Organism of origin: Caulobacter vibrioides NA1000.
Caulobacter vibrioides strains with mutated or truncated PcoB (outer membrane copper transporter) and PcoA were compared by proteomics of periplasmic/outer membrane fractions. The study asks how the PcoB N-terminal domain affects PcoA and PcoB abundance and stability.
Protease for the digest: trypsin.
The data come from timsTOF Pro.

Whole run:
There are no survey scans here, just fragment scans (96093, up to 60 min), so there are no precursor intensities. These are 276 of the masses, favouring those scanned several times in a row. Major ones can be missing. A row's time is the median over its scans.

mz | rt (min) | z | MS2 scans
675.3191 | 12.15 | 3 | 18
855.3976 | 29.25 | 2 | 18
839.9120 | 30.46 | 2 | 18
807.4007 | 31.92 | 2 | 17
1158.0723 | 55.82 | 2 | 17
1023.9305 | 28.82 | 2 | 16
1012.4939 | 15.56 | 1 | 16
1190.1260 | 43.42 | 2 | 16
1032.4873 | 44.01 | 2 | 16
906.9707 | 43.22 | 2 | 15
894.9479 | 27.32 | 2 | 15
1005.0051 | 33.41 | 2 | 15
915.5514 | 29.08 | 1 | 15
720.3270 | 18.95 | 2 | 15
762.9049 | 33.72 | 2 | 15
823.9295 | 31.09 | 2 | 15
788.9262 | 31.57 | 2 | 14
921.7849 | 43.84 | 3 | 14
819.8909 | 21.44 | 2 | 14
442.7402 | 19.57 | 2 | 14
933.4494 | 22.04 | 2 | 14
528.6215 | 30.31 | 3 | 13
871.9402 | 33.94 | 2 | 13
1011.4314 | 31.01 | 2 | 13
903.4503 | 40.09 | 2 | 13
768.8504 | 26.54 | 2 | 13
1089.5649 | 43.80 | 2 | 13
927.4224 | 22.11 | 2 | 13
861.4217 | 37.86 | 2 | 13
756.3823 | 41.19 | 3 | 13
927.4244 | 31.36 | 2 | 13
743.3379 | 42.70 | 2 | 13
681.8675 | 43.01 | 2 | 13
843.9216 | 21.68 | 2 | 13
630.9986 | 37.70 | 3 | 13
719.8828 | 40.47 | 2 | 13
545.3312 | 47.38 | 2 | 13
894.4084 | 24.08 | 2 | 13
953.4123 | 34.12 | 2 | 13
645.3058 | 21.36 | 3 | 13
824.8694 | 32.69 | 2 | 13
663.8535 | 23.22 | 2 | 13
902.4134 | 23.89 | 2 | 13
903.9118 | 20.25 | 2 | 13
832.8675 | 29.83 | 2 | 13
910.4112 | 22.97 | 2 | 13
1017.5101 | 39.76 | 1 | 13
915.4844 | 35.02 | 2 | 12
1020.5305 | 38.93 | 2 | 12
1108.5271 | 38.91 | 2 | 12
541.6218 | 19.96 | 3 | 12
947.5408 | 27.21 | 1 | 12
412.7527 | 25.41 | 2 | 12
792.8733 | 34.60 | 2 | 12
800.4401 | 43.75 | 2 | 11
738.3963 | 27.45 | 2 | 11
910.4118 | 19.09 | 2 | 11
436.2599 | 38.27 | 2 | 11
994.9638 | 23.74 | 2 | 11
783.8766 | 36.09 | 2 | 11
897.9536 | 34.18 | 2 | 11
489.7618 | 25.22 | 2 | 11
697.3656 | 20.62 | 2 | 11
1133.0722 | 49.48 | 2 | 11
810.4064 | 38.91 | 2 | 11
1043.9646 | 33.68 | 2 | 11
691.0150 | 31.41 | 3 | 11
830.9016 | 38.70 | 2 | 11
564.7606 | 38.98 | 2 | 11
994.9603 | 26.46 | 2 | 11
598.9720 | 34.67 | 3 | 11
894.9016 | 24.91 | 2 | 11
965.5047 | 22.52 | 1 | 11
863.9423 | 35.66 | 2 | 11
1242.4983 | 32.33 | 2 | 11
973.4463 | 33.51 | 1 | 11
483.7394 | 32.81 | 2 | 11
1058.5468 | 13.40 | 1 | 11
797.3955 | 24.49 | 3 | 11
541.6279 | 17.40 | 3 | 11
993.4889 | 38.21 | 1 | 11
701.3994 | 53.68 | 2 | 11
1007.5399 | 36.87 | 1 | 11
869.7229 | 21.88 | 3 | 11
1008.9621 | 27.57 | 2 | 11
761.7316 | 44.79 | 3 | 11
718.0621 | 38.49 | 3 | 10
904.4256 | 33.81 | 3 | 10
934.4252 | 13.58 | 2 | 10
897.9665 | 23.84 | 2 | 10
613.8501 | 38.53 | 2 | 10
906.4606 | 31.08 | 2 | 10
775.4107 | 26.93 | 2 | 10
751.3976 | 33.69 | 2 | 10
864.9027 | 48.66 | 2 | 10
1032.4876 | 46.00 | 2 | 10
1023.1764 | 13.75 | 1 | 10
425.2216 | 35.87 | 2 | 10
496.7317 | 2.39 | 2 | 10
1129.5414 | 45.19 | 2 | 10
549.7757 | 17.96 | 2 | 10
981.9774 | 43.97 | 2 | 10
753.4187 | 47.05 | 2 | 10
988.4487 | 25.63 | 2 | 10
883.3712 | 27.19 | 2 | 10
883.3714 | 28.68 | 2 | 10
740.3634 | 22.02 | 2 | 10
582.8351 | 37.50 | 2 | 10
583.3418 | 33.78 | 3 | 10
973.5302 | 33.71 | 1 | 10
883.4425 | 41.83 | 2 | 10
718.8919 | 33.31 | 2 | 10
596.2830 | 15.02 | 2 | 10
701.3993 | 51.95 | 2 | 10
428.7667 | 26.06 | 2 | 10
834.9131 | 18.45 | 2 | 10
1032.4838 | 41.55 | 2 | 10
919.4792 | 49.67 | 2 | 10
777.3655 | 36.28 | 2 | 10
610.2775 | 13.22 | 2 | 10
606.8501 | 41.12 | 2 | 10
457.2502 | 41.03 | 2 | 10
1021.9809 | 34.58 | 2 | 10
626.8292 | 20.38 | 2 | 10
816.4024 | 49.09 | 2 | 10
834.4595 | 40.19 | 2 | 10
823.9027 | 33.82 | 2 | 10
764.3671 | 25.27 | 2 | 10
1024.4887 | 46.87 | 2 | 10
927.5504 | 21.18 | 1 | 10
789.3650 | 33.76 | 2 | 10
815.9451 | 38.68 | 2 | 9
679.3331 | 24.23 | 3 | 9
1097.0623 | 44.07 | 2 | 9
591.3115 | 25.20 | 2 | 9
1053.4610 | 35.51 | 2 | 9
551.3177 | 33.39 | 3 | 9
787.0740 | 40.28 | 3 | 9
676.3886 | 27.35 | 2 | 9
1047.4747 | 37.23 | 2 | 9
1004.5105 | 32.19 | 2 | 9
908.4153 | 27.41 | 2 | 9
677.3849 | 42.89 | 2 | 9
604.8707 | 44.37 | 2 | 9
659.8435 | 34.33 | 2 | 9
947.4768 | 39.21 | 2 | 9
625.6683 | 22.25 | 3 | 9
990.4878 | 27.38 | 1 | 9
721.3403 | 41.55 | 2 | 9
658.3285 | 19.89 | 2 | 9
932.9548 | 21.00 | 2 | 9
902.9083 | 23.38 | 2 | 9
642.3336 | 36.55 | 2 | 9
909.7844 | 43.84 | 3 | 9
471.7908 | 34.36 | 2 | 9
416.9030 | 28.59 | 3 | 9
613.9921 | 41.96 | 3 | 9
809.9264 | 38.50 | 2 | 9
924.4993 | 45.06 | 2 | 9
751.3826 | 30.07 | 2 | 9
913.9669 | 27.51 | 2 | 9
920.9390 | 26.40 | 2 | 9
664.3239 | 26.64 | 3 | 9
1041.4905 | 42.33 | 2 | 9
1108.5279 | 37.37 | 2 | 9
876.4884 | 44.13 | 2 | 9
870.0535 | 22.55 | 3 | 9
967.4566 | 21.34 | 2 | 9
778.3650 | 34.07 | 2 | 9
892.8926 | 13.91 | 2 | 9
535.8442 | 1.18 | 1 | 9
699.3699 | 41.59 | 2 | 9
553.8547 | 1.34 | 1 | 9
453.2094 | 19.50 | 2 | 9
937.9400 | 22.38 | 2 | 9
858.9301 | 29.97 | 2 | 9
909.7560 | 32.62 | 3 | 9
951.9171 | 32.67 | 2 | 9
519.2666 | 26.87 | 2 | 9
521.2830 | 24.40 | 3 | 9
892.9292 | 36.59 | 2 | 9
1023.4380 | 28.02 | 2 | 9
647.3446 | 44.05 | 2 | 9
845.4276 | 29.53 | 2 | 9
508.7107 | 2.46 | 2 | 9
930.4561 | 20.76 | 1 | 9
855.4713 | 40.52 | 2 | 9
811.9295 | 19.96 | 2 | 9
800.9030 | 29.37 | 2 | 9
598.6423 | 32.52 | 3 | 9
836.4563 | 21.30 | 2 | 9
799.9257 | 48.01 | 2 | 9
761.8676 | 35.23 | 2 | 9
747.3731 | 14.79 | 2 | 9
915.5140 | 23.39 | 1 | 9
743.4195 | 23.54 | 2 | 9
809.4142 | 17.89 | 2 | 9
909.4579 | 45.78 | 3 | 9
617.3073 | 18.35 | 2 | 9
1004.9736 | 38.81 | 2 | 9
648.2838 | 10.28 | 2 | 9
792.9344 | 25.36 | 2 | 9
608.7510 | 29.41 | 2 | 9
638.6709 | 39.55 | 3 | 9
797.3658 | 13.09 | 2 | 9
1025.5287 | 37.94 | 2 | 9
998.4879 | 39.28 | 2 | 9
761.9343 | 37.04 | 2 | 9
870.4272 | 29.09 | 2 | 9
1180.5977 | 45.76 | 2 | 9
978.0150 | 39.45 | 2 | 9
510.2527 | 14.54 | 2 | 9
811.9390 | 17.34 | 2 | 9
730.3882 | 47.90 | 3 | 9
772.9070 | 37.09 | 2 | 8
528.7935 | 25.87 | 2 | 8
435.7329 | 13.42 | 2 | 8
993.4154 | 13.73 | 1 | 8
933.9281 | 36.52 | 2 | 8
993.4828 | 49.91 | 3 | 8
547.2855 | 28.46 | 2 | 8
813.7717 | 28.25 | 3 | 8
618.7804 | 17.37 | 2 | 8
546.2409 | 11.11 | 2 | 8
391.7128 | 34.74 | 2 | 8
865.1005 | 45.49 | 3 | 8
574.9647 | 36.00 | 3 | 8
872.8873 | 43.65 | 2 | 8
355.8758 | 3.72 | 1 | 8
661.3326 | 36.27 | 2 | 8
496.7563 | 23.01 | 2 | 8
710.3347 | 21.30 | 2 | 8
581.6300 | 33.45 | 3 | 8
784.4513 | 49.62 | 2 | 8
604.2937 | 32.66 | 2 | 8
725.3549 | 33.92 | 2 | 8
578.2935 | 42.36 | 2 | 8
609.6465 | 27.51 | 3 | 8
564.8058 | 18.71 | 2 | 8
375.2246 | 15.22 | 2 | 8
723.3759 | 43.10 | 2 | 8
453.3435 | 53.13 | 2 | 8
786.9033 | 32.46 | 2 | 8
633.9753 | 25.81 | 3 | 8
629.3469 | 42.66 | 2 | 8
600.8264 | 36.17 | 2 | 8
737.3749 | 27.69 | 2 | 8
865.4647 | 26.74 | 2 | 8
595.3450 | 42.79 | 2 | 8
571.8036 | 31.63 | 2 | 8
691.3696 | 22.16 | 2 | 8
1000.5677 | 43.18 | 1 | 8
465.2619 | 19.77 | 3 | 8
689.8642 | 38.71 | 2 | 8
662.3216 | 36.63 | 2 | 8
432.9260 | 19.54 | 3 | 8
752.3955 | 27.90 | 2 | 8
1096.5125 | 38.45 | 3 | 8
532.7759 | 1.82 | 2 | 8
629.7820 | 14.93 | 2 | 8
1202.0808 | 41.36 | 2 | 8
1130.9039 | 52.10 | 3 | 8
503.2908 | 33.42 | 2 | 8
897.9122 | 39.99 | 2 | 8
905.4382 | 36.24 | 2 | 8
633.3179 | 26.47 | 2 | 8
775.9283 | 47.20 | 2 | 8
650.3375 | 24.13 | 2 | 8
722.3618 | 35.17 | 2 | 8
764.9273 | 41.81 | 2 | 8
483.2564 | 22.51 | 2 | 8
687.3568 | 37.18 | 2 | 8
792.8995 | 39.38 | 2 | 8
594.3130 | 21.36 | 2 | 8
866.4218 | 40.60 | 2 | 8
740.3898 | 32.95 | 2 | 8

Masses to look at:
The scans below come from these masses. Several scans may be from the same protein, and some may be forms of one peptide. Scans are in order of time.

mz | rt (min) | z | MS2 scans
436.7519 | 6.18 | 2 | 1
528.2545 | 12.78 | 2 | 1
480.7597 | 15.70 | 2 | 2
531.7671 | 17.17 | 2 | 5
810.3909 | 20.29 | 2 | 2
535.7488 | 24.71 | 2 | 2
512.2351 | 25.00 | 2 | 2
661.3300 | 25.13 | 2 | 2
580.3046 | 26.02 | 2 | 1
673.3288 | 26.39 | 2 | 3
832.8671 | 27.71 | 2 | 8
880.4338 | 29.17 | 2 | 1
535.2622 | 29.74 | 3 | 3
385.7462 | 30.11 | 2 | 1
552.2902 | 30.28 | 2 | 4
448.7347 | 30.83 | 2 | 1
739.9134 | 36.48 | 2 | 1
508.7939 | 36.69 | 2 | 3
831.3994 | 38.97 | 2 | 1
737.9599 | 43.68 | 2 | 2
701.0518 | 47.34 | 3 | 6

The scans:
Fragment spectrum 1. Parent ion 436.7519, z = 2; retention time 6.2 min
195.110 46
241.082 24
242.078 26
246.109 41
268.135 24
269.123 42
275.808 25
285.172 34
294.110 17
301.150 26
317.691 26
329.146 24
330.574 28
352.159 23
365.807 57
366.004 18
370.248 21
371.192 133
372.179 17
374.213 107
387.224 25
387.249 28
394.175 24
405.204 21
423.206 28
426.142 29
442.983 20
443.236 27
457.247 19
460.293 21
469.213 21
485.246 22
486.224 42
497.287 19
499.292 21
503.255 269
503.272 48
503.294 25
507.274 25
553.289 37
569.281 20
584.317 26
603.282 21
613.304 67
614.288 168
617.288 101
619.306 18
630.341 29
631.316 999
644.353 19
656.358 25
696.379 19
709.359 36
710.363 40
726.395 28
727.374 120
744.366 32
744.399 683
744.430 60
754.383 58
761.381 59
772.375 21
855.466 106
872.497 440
Assignment: KLQEAQR
Match confidence: 0.98
From: histidine kinase (CCNA_03675, A0A0H3CCT3)
Matched peaks: 329.146: internal-QEA; 370.248: b3; 371.192: internal-LQE; 374.213: y3; 485.246: y4-H2O; 486.224: y4-NH3; 499.292: b4; 503.255: y4; 553.289: b5-NH3; 613.304: y5-H2O; 614.288: y5-NH3; 631.316: y5; 726.395: y6-H2O; 727.374: y6-NH3; 744.399: y6; 872.497: precursor

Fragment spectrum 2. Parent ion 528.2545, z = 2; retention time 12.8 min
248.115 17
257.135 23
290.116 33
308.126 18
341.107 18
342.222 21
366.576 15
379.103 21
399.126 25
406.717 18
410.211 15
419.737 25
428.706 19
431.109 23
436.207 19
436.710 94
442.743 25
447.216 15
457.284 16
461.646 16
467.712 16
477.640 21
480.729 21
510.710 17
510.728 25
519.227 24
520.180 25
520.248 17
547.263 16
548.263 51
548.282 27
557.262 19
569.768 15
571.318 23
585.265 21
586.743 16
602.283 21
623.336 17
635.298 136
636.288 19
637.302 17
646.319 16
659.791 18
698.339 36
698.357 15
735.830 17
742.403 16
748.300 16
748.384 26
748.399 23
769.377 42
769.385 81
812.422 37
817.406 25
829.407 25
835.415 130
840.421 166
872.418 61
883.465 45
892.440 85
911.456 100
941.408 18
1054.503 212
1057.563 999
Assignment: YGSLSTENGK
Match confidence: 0.99
From: histidine kinase (CCNA_03675, A0A0H3CCT3)
Matched peaks: 290.116: b3-H2O; 308.126: b3; 447.216: y4; 548.263: y5; 635.298: y6; 748.384: y7; 817.406: y8-H2O; 835.415: y8; 892.440: y9

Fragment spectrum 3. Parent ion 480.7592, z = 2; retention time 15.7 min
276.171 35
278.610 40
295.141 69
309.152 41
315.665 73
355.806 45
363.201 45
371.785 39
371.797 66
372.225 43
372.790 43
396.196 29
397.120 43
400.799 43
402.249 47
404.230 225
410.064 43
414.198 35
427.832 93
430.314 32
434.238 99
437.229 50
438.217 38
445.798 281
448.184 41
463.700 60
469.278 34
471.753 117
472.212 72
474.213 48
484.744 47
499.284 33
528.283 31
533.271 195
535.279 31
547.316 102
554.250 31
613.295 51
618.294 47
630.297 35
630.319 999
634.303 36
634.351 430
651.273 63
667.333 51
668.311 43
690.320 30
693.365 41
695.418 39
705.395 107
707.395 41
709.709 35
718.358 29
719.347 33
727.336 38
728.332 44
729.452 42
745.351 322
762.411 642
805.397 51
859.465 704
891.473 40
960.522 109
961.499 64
Assignment: TPGASLASTR
Match confidence: 0.99
From: TonB-dependent receptor (CCNA_00170, A0A0H3C649)
Matched peaks: 276.171: y2; 309.152: b4-H2O; 363.201: y3; 414.198: b5; 434.238: y4; 471.753: precursor-H2O++; 547.316: y5; 634.351: y6; 667.333: b8-H2O; 705.395: y7; 762.411: y8; 859.465: y9

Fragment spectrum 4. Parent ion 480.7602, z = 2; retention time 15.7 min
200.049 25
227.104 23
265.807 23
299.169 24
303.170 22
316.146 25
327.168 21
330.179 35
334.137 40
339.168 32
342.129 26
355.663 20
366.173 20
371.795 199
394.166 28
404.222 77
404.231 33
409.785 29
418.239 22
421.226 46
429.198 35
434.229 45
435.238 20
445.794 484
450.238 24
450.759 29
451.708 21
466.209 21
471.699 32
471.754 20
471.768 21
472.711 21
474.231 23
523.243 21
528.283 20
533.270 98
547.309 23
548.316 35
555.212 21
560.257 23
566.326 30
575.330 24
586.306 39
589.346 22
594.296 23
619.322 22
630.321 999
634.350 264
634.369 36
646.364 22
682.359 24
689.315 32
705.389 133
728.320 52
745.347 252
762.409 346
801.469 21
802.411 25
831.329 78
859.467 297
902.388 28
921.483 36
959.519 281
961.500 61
The same precursor as scan 3 and at about the same time. Recurring here: scan 3's y4, y6, y7, y8 and y9.
Assignment: TPGASLASTR
Match confidence: 0.99
From: TonB-dependent receptor (CCNA_00170, A0A0H3C649)
Matched peaks: 299.169: a4; 327.168: b4; 421.226: y9-H2O++; 434.229: y4; 471.754: precursor-H2O++; 634.350: y6; 705.389: y7; 762.409: y8; 859.467: y9

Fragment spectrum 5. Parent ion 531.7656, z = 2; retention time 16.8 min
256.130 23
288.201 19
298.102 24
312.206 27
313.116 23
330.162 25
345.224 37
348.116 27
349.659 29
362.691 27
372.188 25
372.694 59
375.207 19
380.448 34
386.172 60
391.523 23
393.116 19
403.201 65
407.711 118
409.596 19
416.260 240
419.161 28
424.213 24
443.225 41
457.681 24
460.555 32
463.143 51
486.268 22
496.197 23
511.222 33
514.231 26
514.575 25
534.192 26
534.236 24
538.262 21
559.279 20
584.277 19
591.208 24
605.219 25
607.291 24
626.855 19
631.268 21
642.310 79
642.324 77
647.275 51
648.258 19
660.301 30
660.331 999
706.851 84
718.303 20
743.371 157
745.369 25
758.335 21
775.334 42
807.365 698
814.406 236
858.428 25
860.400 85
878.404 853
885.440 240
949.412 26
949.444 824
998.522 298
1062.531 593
Assignment: IAAM(+15.99)EDAGIR
Match confidence: 0.99
From: Succinate--CoA ligase [ADP-forming] subunit alpha (sucD, A0A0H3C3C4)
Matched peaks: 288.201: y2; 345.224: y3; 375.207: a4; 403.201: b4; 416.260: y4; 419.161: internal-AAM(+15.99)E; 514.231: b5-H2O; 642.324: y6-H2O; 647.275: b6; 660.331: y6; 718.303: b7; 743.371: y7-CH4SO; 775.334: b8; 807.365: y7; 814.406: y8-CH4SO; 860.400: y8-H2O; 878.404: y8; 885.440: y9-CH4SO; 949.444: y9; 1062.531: precursor

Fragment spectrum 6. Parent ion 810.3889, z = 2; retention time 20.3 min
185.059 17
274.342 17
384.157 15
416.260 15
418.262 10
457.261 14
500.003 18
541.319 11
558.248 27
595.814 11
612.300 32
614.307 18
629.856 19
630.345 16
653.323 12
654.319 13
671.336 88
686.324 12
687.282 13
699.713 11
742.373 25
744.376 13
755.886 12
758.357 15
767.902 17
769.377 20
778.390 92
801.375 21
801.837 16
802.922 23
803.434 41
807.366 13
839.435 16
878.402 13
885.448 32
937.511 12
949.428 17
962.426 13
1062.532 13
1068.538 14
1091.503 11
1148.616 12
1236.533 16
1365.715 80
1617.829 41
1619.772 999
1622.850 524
Relative to scan 5, the neutral mass is about 557.25 Da heavier. Recurring here: that scan's y4, y7, y8 and y9.
Assignment: GGAEDKIAAM(+15.99)EDAGIR
Match confidence: 0.90
From: Succinate--CoA ligase [ADP-forming] subunit alpha (sucD, A0A0H3C3C4)
Matched peaks: 416.260: y4; 558.248: b6; 595.814: y11++; 653.323: y12++; 654.319: b7-NH3; 671.336: b7; 742.373: b8; 778.390: precursor-CH4SO++; 801.375: precursor-H2O++; 807.366: y7; 878.402: y8; 949.428: y9; 1062.532: y10; 1619.772: precursor

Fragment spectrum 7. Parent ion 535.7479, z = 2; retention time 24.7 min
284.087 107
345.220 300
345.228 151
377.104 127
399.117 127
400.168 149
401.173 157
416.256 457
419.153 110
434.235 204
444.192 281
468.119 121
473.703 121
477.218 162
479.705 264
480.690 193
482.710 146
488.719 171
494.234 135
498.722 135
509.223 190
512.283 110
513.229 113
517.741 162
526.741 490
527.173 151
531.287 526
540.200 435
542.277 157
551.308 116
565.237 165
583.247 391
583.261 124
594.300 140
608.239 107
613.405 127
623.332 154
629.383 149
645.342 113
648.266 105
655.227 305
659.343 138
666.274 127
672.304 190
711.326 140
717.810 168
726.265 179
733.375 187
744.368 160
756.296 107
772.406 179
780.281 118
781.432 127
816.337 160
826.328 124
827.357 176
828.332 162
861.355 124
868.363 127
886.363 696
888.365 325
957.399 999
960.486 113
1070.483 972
Compared with scan 5, this peptide measures about 7.96 Da heavier. The peaks in common include that scan's y3 and y4. Moved by the same mass: scan 5's b6 to 655.227, b7 to 726.265, y8 to 886.363, y9 to 957.399.
Assignment: IAAMEDAGIR + an aluminium ion in place of three protons (+23.958 Da) (site open)
Match confidence: 0.90
From: Succinate--CoA ligase [ADP-forming] subunit alpha (sucD, A0A0H3C3C4)
Matched peaks: 345.228: y3; 416.256: y4; 526.741: precursor-H2O++; 531.287: y5; 540.200: b5; 655.227: b6; 666.274: y6-H2O; 726.265: b7; 868.363: y8-H2O; 886.363: y8; 957.399: y9; 1070.483: precursor

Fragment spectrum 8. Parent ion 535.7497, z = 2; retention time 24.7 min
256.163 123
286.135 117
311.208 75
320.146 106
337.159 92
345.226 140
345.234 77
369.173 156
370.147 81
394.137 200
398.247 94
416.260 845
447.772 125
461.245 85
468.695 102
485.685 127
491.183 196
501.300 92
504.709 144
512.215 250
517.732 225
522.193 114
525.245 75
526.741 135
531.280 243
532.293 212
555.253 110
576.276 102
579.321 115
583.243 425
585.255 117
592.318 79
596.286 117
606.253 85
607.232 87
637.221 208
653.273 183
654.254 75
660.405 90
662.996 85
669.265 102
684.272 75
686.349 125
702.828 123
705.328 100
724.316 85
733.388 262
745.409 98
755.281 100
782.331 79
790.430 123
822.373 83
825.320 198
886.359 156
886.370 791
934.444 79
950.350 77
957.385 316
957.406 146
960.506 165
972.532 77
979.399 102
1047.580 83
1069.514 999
The same precursor as scan 7 and at about the same time. The peaks in common include scan 7's y3, y4, y5, y8 and y9.
Assignment: IAAMEDAGIR + an aluminium ion in place of three protons (+23.958 Da) (site open)
Match confidence: 0.90
From: Succinate--CoA ligase [ADP-forming] subunit alpha (sucD, A0A0H3C3C4)
Matched peaks: 256.163: b3; 345.226: y3; 398.247: y4-H2O; 416.260: y4; 522.193: b5-H2O; 526.741: precursor-H2O++; 531.280: y5; 637.221: b6-H2O; 886.370: y8; 957.406: y9

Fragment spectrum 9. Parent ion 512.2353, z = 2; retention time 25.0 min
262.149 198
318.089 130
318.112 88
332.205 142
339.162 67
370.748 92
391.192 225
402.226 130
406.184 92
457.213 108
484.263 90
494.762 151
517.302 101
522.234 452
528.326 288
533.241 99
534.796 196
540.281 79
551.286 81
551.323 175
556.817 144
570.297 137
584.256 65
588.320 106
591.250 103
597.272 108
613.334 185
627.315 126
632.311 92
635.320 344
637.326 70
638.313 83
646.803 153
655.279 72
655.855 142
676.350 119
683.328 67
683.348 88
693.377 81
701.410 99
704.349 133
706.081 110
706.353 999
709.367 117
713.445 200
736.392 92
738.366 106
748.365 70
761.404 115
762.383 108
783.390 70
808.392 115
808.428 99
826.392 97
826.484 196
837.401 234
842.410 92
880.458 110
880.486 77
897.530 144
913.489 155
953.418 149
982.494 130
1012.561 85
Assignment: ADMALMESR
Match confidence: 0.99
From: DUF1640 domain-containing protein (CCNA_02554, A0A0H3CA28)
Matched peaks: 262.149: y2; 318.112: b3; 391.192: y3; 522.234: y4; 635.320: y5; 706.353: y6; 837.401: y7

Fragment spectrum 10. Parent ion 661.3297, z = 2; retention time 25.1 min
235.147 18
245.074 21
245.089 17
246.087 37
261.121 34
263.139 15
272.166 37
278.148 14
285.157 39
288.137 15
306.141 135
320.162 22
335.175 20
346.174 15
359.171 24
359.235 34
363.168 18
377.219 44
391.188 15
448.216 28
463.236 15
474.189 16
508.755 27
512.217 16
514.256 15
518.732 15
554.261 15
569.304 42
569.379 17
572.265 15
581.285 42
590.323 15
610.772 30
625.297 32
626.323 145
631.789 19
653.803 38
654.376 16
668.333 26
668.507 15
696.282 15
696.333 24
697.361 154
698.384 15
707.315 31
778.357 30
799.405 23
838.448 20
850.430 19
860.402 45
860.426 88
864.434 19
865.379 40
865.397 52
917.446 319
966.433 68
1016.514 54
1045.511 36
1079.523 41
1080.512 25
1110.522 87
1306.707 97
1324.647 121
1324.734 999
Assignment: AAYVGYAGPEAPR
Match confidence: 0.99
From: histidine kinase (CCNA_03675, A0A0H3CCT3)
Matched peaks: 278.148: a3; 288.137: b3-H2O; 306.141: b3; 320.162: internal-YVG; 508.755: y10++; 569.304: y5; 581.285: y11-H2O++; 625.297: b6; 626.323: y6; 696.333: b7; 697.361: y7; 860.426: y8; 917.446: y9; 1016.514: y10

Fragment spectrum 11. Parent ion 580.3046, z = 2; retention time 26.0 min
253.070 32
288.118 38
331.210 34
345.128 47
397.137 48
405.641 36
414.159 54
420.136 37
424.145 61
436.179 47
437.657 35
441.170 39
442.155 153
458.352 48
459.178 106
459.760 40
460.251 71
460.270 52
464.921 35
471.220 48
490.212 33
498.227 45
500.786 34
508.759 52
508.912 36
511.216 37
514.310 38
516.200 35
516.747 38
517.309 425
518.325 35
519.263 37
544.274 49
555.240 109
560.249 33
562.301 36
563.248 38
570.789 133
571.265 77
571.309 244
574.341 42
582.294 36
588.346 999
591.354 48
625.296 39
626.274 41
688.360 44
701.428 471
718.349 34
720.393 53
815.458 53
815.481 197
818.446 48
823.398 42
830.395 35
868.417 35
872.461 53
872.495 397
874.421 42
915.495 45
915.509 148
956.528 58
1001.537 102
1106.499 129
Assignment: TGEGNIAGALTR
Match confidence: 0.99
From: TonB-dependent receptor (CCNA_00170, A0A0H3C649)
Matched peaks: 288.118: b3; 441.170: b5-H2O; 442.155: b5-NH3; 459.178: b5; 517.309: y5; 555.240: b6-NH3; 588.346: y6; 625.296: b7-H2O; 626.274: b7-NH3; 701.428: y7; 815.481: y8; 872.495: y9; 1001.537: y10

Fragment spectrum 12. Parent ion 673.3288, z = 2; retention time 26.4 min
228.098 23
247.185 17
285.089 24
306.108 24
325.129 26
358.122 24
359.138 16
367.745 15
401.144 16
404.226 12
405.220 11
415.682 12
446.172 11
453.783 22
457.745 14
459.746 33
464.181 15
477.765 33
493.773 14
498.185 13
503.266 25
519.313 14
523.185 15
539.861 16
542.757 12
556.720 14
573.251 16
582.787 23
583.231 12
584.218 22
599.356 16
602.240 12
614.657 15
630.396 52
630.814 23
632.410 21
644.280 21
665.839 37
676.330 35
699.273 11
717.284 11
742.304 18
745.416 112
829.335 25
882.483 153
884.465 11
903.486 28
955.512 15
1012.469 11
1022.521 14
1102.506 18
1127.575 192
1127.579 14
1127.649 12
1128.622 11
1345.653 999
Assignment: SMSSAHDLLSAAR
Match confidence: 0.99
From: histidine kinase (CCNA_03675, A0A0H3CCT3)
Matched peaks: 306.108: b3; 404.226: y4; 446.172: b5-H2O; 464.181: b5; 583.231: b6-H2O; 630.396: y6; 745.416: y7; 829.335: b8; 882.483: y8; 1022.521: y10-H2O; 1127.579: y11; 1345.653: precursor

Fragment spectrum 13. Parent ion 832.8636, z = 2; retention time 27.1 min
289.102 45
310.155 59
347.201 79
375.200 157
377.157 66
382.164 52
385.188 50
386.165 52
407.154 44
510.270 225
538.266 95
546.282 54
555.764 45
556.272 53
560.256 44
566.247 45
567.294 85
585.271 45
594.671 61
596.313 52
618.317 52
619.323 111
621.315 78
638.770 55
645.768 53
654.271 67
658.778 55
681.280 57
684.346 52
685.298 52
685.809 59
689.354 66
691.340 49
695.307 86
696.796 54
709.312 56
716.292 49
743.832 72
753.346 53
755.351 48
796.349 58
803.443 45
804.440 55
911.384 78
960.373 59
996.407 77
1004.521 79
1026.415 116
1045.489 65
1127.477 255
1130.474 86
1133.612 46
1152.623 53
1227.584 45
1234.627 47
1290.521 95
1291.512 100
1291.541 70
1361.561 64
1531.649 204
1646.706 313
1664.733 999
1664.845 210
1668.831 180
Assignment: no confident match

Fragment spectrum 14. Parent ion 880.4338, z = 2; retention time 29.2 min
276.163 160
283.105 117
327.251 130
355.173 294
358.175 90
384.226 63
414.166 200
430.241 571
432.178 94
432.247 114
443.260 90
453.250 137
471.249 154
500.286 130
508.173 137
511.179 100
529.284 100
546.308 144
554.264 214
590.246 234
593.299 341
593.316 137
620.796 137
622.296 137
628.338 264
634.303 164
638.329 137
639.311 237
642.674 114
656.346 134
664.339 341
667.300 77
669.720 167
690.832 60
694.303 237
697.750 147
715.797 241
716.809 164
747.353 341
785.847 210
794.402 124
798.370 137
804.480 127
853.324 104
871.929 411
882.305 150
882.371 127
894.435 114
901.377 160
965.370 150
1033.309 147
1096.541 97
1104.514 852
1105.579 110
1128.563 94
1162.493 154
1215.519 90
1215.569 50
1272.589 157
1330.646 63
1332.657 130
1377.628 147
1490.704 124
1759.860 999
Assignment: GLVNSGQPDVEAYPGTR
Match confidence: 0.99
From: TonB-dependent receptor (CCNA_00170, A0A0H3C649)
Matched peaks: 276.163: y2; 358.175: internal-VNSG; 384.226: b4; 430.241: y4; 443.260: a5; 453.250: b5-H2O; 471.249: b5; 593.299: y5; 628.338: a7; 638.329: b7-H2O; 639.311: b7-NH3; 656.346: b7; 664.339: y6; 871.929: precursor-NH3++; 1096.541: b11; 1104.514: y10; 1215.569: y11-NH3; 1272.589: y12-NH3; 1330.646: b13; 1490.704: y14; 1759.860: precursor

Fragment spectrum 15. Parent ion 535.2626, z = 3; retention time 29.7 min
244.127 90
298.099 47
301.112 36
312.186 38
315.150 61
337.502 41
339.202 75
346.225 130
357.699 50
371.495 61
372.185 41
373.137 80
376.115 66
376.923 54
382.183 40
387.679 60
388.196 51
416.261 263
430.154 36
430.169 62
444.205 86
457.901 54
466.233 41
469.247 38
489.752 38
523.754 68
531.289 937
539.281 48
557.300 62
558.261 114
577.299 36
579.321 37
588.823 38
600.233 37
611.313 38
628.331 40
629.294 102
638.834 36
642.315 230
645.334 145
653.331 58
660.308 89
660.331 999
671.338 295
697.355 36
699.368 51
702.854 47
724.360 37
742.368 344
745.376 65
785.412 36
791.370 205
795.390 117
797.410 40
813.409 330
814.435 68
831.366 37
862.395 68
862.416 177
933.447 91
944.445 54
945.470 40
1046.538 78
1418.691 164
Against scan 6, the neutral mass is about 16.00 Da lighter. The peaks in common include that scan's b6, b7, b8 and y4. Moved by the same mass, divided by the ion's charge: that scan's y7 to 791.370, y8 to 862.416, y9 to 933.447, y10 to 1046.538, y12++ to 645.334.
Assignment: GGAEDKIAAMEDAGIR
Match confidence: 0.99
From: Succinate--CoA ligase [ADP-forming] subunit alpha (sucD, A0A0H3C3C4)
Matched peaks: 244.127: internal-DK; 373.137: internal-GAED; 376.115: internal-MED; 387.679: y7-NH3++; 416.261: y4; 430.154: b5; 531.289: y5; 558.261: b6; 642.315: y6-H2O; 645.334: y12++; 653.331: b7-H2O; 660.331: y6; 671.338: b7; 724.360: b8-H2O; 742.368: b8; 745.376: y14++; 785.412: a9; 791.370: y7; 795.390: b9-H2O; 813.409: b9; 862.416: y8; 933.447: y9; 944.445: b10; 1046.538: y10; 1418.691: y13

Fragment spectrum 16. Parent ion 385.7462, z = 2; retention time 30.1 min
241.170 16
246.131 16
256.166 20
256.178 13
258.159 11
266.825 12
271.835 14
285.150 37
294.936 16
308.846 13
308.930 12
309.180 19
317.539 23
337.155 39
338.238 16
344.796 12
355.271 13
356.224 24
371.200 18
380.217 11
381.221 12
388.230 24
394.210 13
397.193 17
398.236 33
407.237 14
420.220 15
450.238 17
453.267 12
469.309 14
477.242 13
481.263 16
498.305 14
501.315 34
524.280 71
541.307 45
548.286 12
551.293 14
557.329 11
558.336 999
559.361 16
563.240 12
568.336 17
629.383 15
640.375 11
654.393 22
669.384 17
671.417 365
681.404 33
Assignment: VLGLNVR
Match confidence: 0.99
From: Rhomboid family protease (CCNA_02710, A0A0H3CBB7)
Matched peaks: 256.178: y2-H2O; 371.200: y3-NH3; 388.230: y3; 398.236: internal-LGLN; 501.315: y4; 541.307: y5-NH3; 558.336: y5; 654.393: y6-NH3; 671.417: y6

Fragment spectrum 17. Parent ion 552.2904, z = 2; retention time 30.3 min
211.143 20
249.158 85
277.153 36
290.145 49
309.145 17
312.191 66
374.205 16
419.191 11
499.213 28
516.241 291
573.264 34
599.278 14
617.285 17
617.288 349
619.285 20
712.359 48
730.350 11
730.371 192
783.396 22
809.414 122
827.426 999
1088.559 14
Assignment: YLPLTPEDR
Match confidence: 0.99
From: Probable glycine dehydrogenase (decarboxylating) subunit 1 (gcvPA, B8H4V4)
Matched peaks: 211.143: internal-LP; 249.158: a2; 277.153: b2; 290.145: y2; 309.145: y5++; 312.191: internal-PLT; 374.205: b3; 419.191: y3; 499.213: y4-NH3; 516.241: y4; 599.278: y5-H2O; 617.288: y5; 712.359: y6-H2O; 730.371: y6; 809.414: y7-H2O; 827.426: y7

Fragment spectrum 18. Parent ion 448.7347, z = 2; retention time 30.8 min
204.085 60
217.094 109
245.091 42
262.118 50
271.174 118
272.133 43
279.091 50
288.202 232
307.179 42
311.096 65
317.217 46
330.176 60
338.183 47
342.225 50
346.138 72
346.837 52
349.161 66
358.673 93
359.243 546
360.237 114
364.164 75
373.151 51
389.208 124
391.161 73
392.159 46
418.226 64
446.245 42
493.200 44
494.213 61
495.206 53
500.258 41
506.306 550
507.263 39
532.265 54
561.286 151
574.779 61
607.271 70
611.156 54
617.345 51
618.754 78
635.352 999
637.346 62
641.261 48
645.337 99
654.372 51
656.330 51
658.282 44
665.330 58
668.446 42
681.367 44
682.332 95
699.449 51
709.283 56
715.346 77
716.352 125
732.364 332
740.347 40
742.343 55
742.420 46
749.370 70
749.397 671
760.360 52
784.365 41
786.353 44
Assignment: FNEFAIR
Match confidence: 0.99
From: Probable glycine dehydrogenase (decarboxylating) subunit 1 (gcvPA, B8H4V4)
Matched peaks: 245.091: b2-NH3; 262.118: b2; 271.174: y2-NH3; 288.202: y2; 359.243: y3; 373.151: b3-H2O; 391.161: b3; 506.306: y4; 617.345: y5-H2O; 635.352: y5; 732.364: y6-NH3; 749.397: y6

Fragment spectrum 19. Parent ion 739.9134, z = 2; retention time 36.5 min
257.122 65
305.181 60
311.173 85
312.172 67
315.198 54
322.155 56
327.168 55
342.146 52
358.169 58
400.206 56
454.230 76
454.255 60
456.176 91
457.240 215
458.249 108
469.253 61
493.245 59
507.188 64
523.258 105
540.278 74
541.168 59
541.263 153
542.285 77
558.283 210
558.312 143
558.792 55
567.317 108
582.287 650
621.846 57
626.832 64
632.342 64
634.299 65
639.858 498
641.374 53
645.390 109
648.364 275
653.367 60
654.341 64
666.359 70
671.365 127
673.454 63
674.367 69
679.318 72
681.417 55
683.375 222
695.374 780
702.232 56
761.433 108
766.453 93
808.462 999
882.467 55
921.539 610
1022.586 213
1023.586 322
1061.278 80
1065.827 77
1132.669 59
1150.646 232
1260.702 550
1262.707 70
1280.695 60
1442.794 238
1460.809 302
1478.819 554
Assignment: LSQQTLLINYASK
Match confidence: 0.99
From: TonB-dependent receptor (CCNA_00170, A0A0H3C649)
Matched peaks: 257.122: internal-QQ; 305.181: y3; 311.173: b3-H2O; 358.169: internal-QQT; 457.240: b4; 540.278: b5-H2O; 541.263: b5-NH3; 558.283: b5; 567.317: y10-NH3++; 582.287: y5; 639.858: y11++; 653.367: b6-H2O; 654.341: b6-NH3; 671.365: b6; 674.367: y12-H2O++; 683.375: y12++; 695.374: y6; 766.453: b7-H2O; 808.462: y7; 921.539: y8; 1022.586: y9; 1150.646: y10; 1260.702: y11-H2O; 1478.819: precursor

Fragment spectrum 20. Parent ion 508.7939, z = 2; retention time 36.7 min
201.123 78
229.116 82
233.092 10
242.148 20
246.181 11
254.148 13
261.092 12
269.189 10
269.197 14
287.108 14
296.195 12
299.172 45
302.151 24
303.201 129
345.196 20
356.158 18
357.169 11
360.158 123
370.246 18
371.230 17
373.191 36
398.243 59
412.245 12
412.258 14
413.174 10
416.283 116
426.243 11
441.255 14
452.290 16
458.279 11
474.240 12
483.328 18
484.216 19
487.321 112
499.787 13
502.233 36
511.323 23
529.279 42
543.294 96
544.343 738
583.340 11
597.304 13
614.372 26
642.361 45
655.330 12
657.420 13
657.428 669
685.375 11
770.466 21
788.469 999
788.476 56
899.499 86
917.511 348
Assignment: VEMLGAIGVK
Match confidence: 0.99
From: Probable glycine dehydrogenase (decarboxylating) subunit 1 (gcvPA, B8H4V4)
Matched peaks: 201.123: a2; 229.116: b2; 242.148: internal-LGA; 246.181: y2; 299.172: internal-GAIG; 302.151: internal-MLG; 303.201: y3; 360.158: b3; 373.191: internal-MLGA; 416.283: y4; 487.321: y5; 499.787: precursor-H2O++; 544.343: y6; 657.428: y7; 788.469: y8; 899.499: y9-H2O; 917.511: y9

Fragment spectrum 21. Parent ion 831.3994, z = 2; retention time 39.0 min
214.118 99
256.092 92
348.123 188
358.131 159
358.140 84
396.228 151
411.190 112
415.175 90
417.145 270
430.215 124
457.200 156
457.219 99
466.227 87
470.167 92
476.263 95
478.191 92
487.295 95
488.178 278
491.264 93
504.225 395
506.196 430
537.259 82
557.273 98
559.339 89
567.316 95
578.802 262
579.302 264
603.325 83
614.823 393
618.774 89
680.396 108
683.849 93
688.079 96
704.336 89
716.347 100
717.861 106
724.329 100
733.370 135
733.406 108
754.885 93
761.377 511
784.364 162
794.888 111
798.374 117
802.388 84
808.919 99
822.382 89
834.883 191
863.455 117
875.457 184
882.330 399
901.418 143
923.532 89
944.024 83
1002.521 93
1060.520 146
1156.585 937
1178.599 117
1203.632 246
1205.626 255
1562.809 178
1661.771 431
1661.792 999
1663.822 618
Assignment: TMDSAPGQLGPMFGPR
Match confidence: 0.90
From: Rhomboid family protease (CCNA_02710, A0A0H3CBB7)
Matched peaks: 348.123: b3; 396.228: internal-PGQL; 417.145: b4-H2O; 476.263: y4; 488.178: b5-H2O; 506.196: b5; 578.802: y11++; 579.302: y11++ isotope; 761.377: y7; 822.382: precursor-H2O++; 901.418: b9; 1002.521: y9; 1661.792: precursor

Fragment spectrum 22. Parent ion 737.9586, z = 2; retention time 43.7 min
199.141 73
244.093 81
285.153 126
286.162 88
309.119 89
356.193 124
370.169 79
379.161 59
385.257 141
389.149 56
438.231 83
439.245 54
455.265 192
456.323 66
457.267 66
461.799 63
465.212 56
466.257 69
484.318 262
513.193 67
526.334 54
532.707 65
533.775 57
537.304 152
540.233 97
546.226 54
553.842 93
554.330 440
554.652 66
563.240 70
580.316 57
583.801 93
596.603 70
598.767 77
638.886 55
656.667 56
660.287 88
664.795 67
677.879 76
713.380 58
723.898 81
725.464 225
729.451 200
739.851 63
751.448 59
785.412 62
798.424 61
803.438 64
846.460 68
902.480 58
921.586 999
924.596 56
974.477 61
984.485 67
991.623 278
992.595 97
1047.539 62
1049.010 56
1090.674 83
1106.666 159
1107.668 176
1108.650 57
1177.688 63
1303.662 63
Assignment: VVVANAPVGLAVPIR
Match confidence: 0.99
From: histidine kinase (CCNA_03675, A0A0H3CCT3)
Matched peaks: 199.141: b2; 285.153: internal-VAN; 356.193: internal-VANA; 385.257: y3; 466.257: b5-NH3; 484.318: y4; 526.334: a6; 537.304: b6-NH3; 553.842: y11++; 554.330: b6; 638.886: y13++; 725.464: y7; 729.451: precursor-NH3++; 921.586: y9; 1090.674: b12; 1106.666: y11; 1107.668: y11 isotope; 1177.688: y12

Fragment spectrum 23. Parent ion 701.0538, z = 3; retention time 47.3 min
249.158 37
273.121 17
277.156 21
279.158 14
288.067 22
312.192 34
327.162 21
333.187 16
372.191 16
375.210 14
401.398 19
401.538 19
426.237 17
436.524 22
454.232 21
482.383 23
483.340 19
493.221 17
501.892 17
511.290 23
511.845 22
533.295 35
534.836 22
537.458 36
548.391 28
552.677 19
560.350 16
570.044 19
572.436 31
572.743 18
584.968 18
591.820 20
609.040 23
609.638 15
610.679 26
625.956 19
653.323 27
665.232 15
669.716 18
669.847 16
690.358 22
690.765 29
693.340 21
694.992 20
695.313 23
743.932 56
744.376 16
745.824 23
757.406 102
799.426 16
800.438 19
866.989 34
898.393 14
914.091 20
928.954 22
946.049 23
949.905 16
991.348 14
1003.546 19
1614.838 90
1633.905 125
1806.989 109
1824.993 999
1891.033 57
Assignment: YLPLTPEDRVEMLGAIGVK
Match confidence: 0.60
From: Probable glycine dehydrogenase (decarboxylating) subunit 1 (gcvPA, B8H4V4), if the peptide is right
Matched peaks: 249.158: a2; 277.156: b2; 312.192: internal-PLT; 757.406: y14++; 799.426: y15-NH3++; 1614.838: b14; 1806.989: y17-H2O; 1824.993: y17

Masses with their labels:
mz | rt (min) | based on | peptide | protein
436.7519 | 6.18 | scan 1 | KLQEAQR | histidine kinase (A0A0H3CCT3)
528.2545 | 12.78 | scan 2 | YGSLSTENGK | histidine kinase (A0A0H3CCT3)
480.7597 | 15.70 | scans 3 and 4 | TPGASLASTR | TonB-dependent receptor (A0A0H3C649)
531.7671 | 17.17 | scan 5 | IAAM(+15.99)EDAGIR | sucD
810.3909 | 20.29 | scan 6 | GGAEDKIAAM(+15.99)EDAGIR | sucD
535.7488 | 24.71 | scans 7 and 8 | IAAMEDAGIR with an aluminium ion in place of three protons (+23.958 Da); the site is not settled | sucD
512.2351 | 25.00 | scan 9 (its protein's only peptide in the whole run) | ADMALMESR | DUF1640 domain-containing protein (A0A0H3CA28) (rests on one peptide)
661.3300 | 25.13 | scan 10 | AAYVGYAGPEAPR | histidine kinase (A0A0H3CCT3)
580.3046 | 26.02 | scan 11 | TGEGNIAGALTR | TonB-dependent receptor (A0A0H3C649)
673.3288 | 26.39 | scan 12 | SMSSAHDLLSAAR | histidine kinase (A0A0H3CCT3)
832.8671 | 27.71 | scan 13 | unlabelled | -
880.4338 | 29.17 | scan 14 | GLVNSGQPDVEAYPGTR | TonB-dependent receptor (A0A0H3C649)
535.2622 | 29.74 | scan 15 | GGAEDKIAAMEDAGIR | sucD
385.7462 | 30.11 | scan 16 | VLGLNVR | Rhomboid family protease (A0A0H3CBB7)
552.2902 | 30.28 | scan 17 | YLPLTPEDR | gcvPA
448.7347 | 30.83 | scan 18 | FNEFAIR | gcvPA
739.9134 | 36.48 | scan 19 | LSQQTLLINYASK | TonB-dependent receptor (A0A0H3C649)
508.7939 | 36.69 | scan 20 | VEMLGAIGVK | gcvPA
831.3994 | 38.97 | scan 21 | TMDSAPGQLGPMFGPR | Rhomboid family protease (A0A0H3CBB7)
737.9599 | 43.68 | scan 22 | VVVANAPVGLAVPIR | histidine kinase (A0A0H3CCT3)
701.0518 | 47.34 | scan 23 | YLPLTPEDRVEMLGAIGVK (uncertain) | gcvPA, if the peptide is right

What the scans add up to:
- Scans 1, 2, 10, 12 and 22: 5 peptides of histidine kinase (CCNA_03675, A0A0H3CCT3). These scans cover residues 64-76, 84-98, 270-276, 321-333 and 386-395 of its 612 residues.
- Scans 3, 4, 11, 14 and 19: 4 peptides of TonB-dependent receptor (CCNA_00170, A0A0H3C649). These scans cover residues 90-101, 584-593, 794-806 and 812-828 of its 888 residues.
- Scans 5, 6, 7, 8 and 15: 2 peptides of Succinate--CoA ligase [ADP-forming] subunit alpha (sucD, A0A0H3C3C4). These scans cover residues 261-276 of its 294 residues.
- Scans 16 and 21: 2 peptides of Rhomboid family protease (CCNA_02710, A0A0H3CBB7). These scans cover residues 87-93 and 141-156 of its 218 residues.
- Scans 17, 18 and 20: 3 peptides of Probable glycine dehydrogenase (decarboxylating) subunit 1 (gcvPA, B8H4V4). These scans cover residues 3-21 and 380-386 of its 448 residues. Scan 23 may belong here too.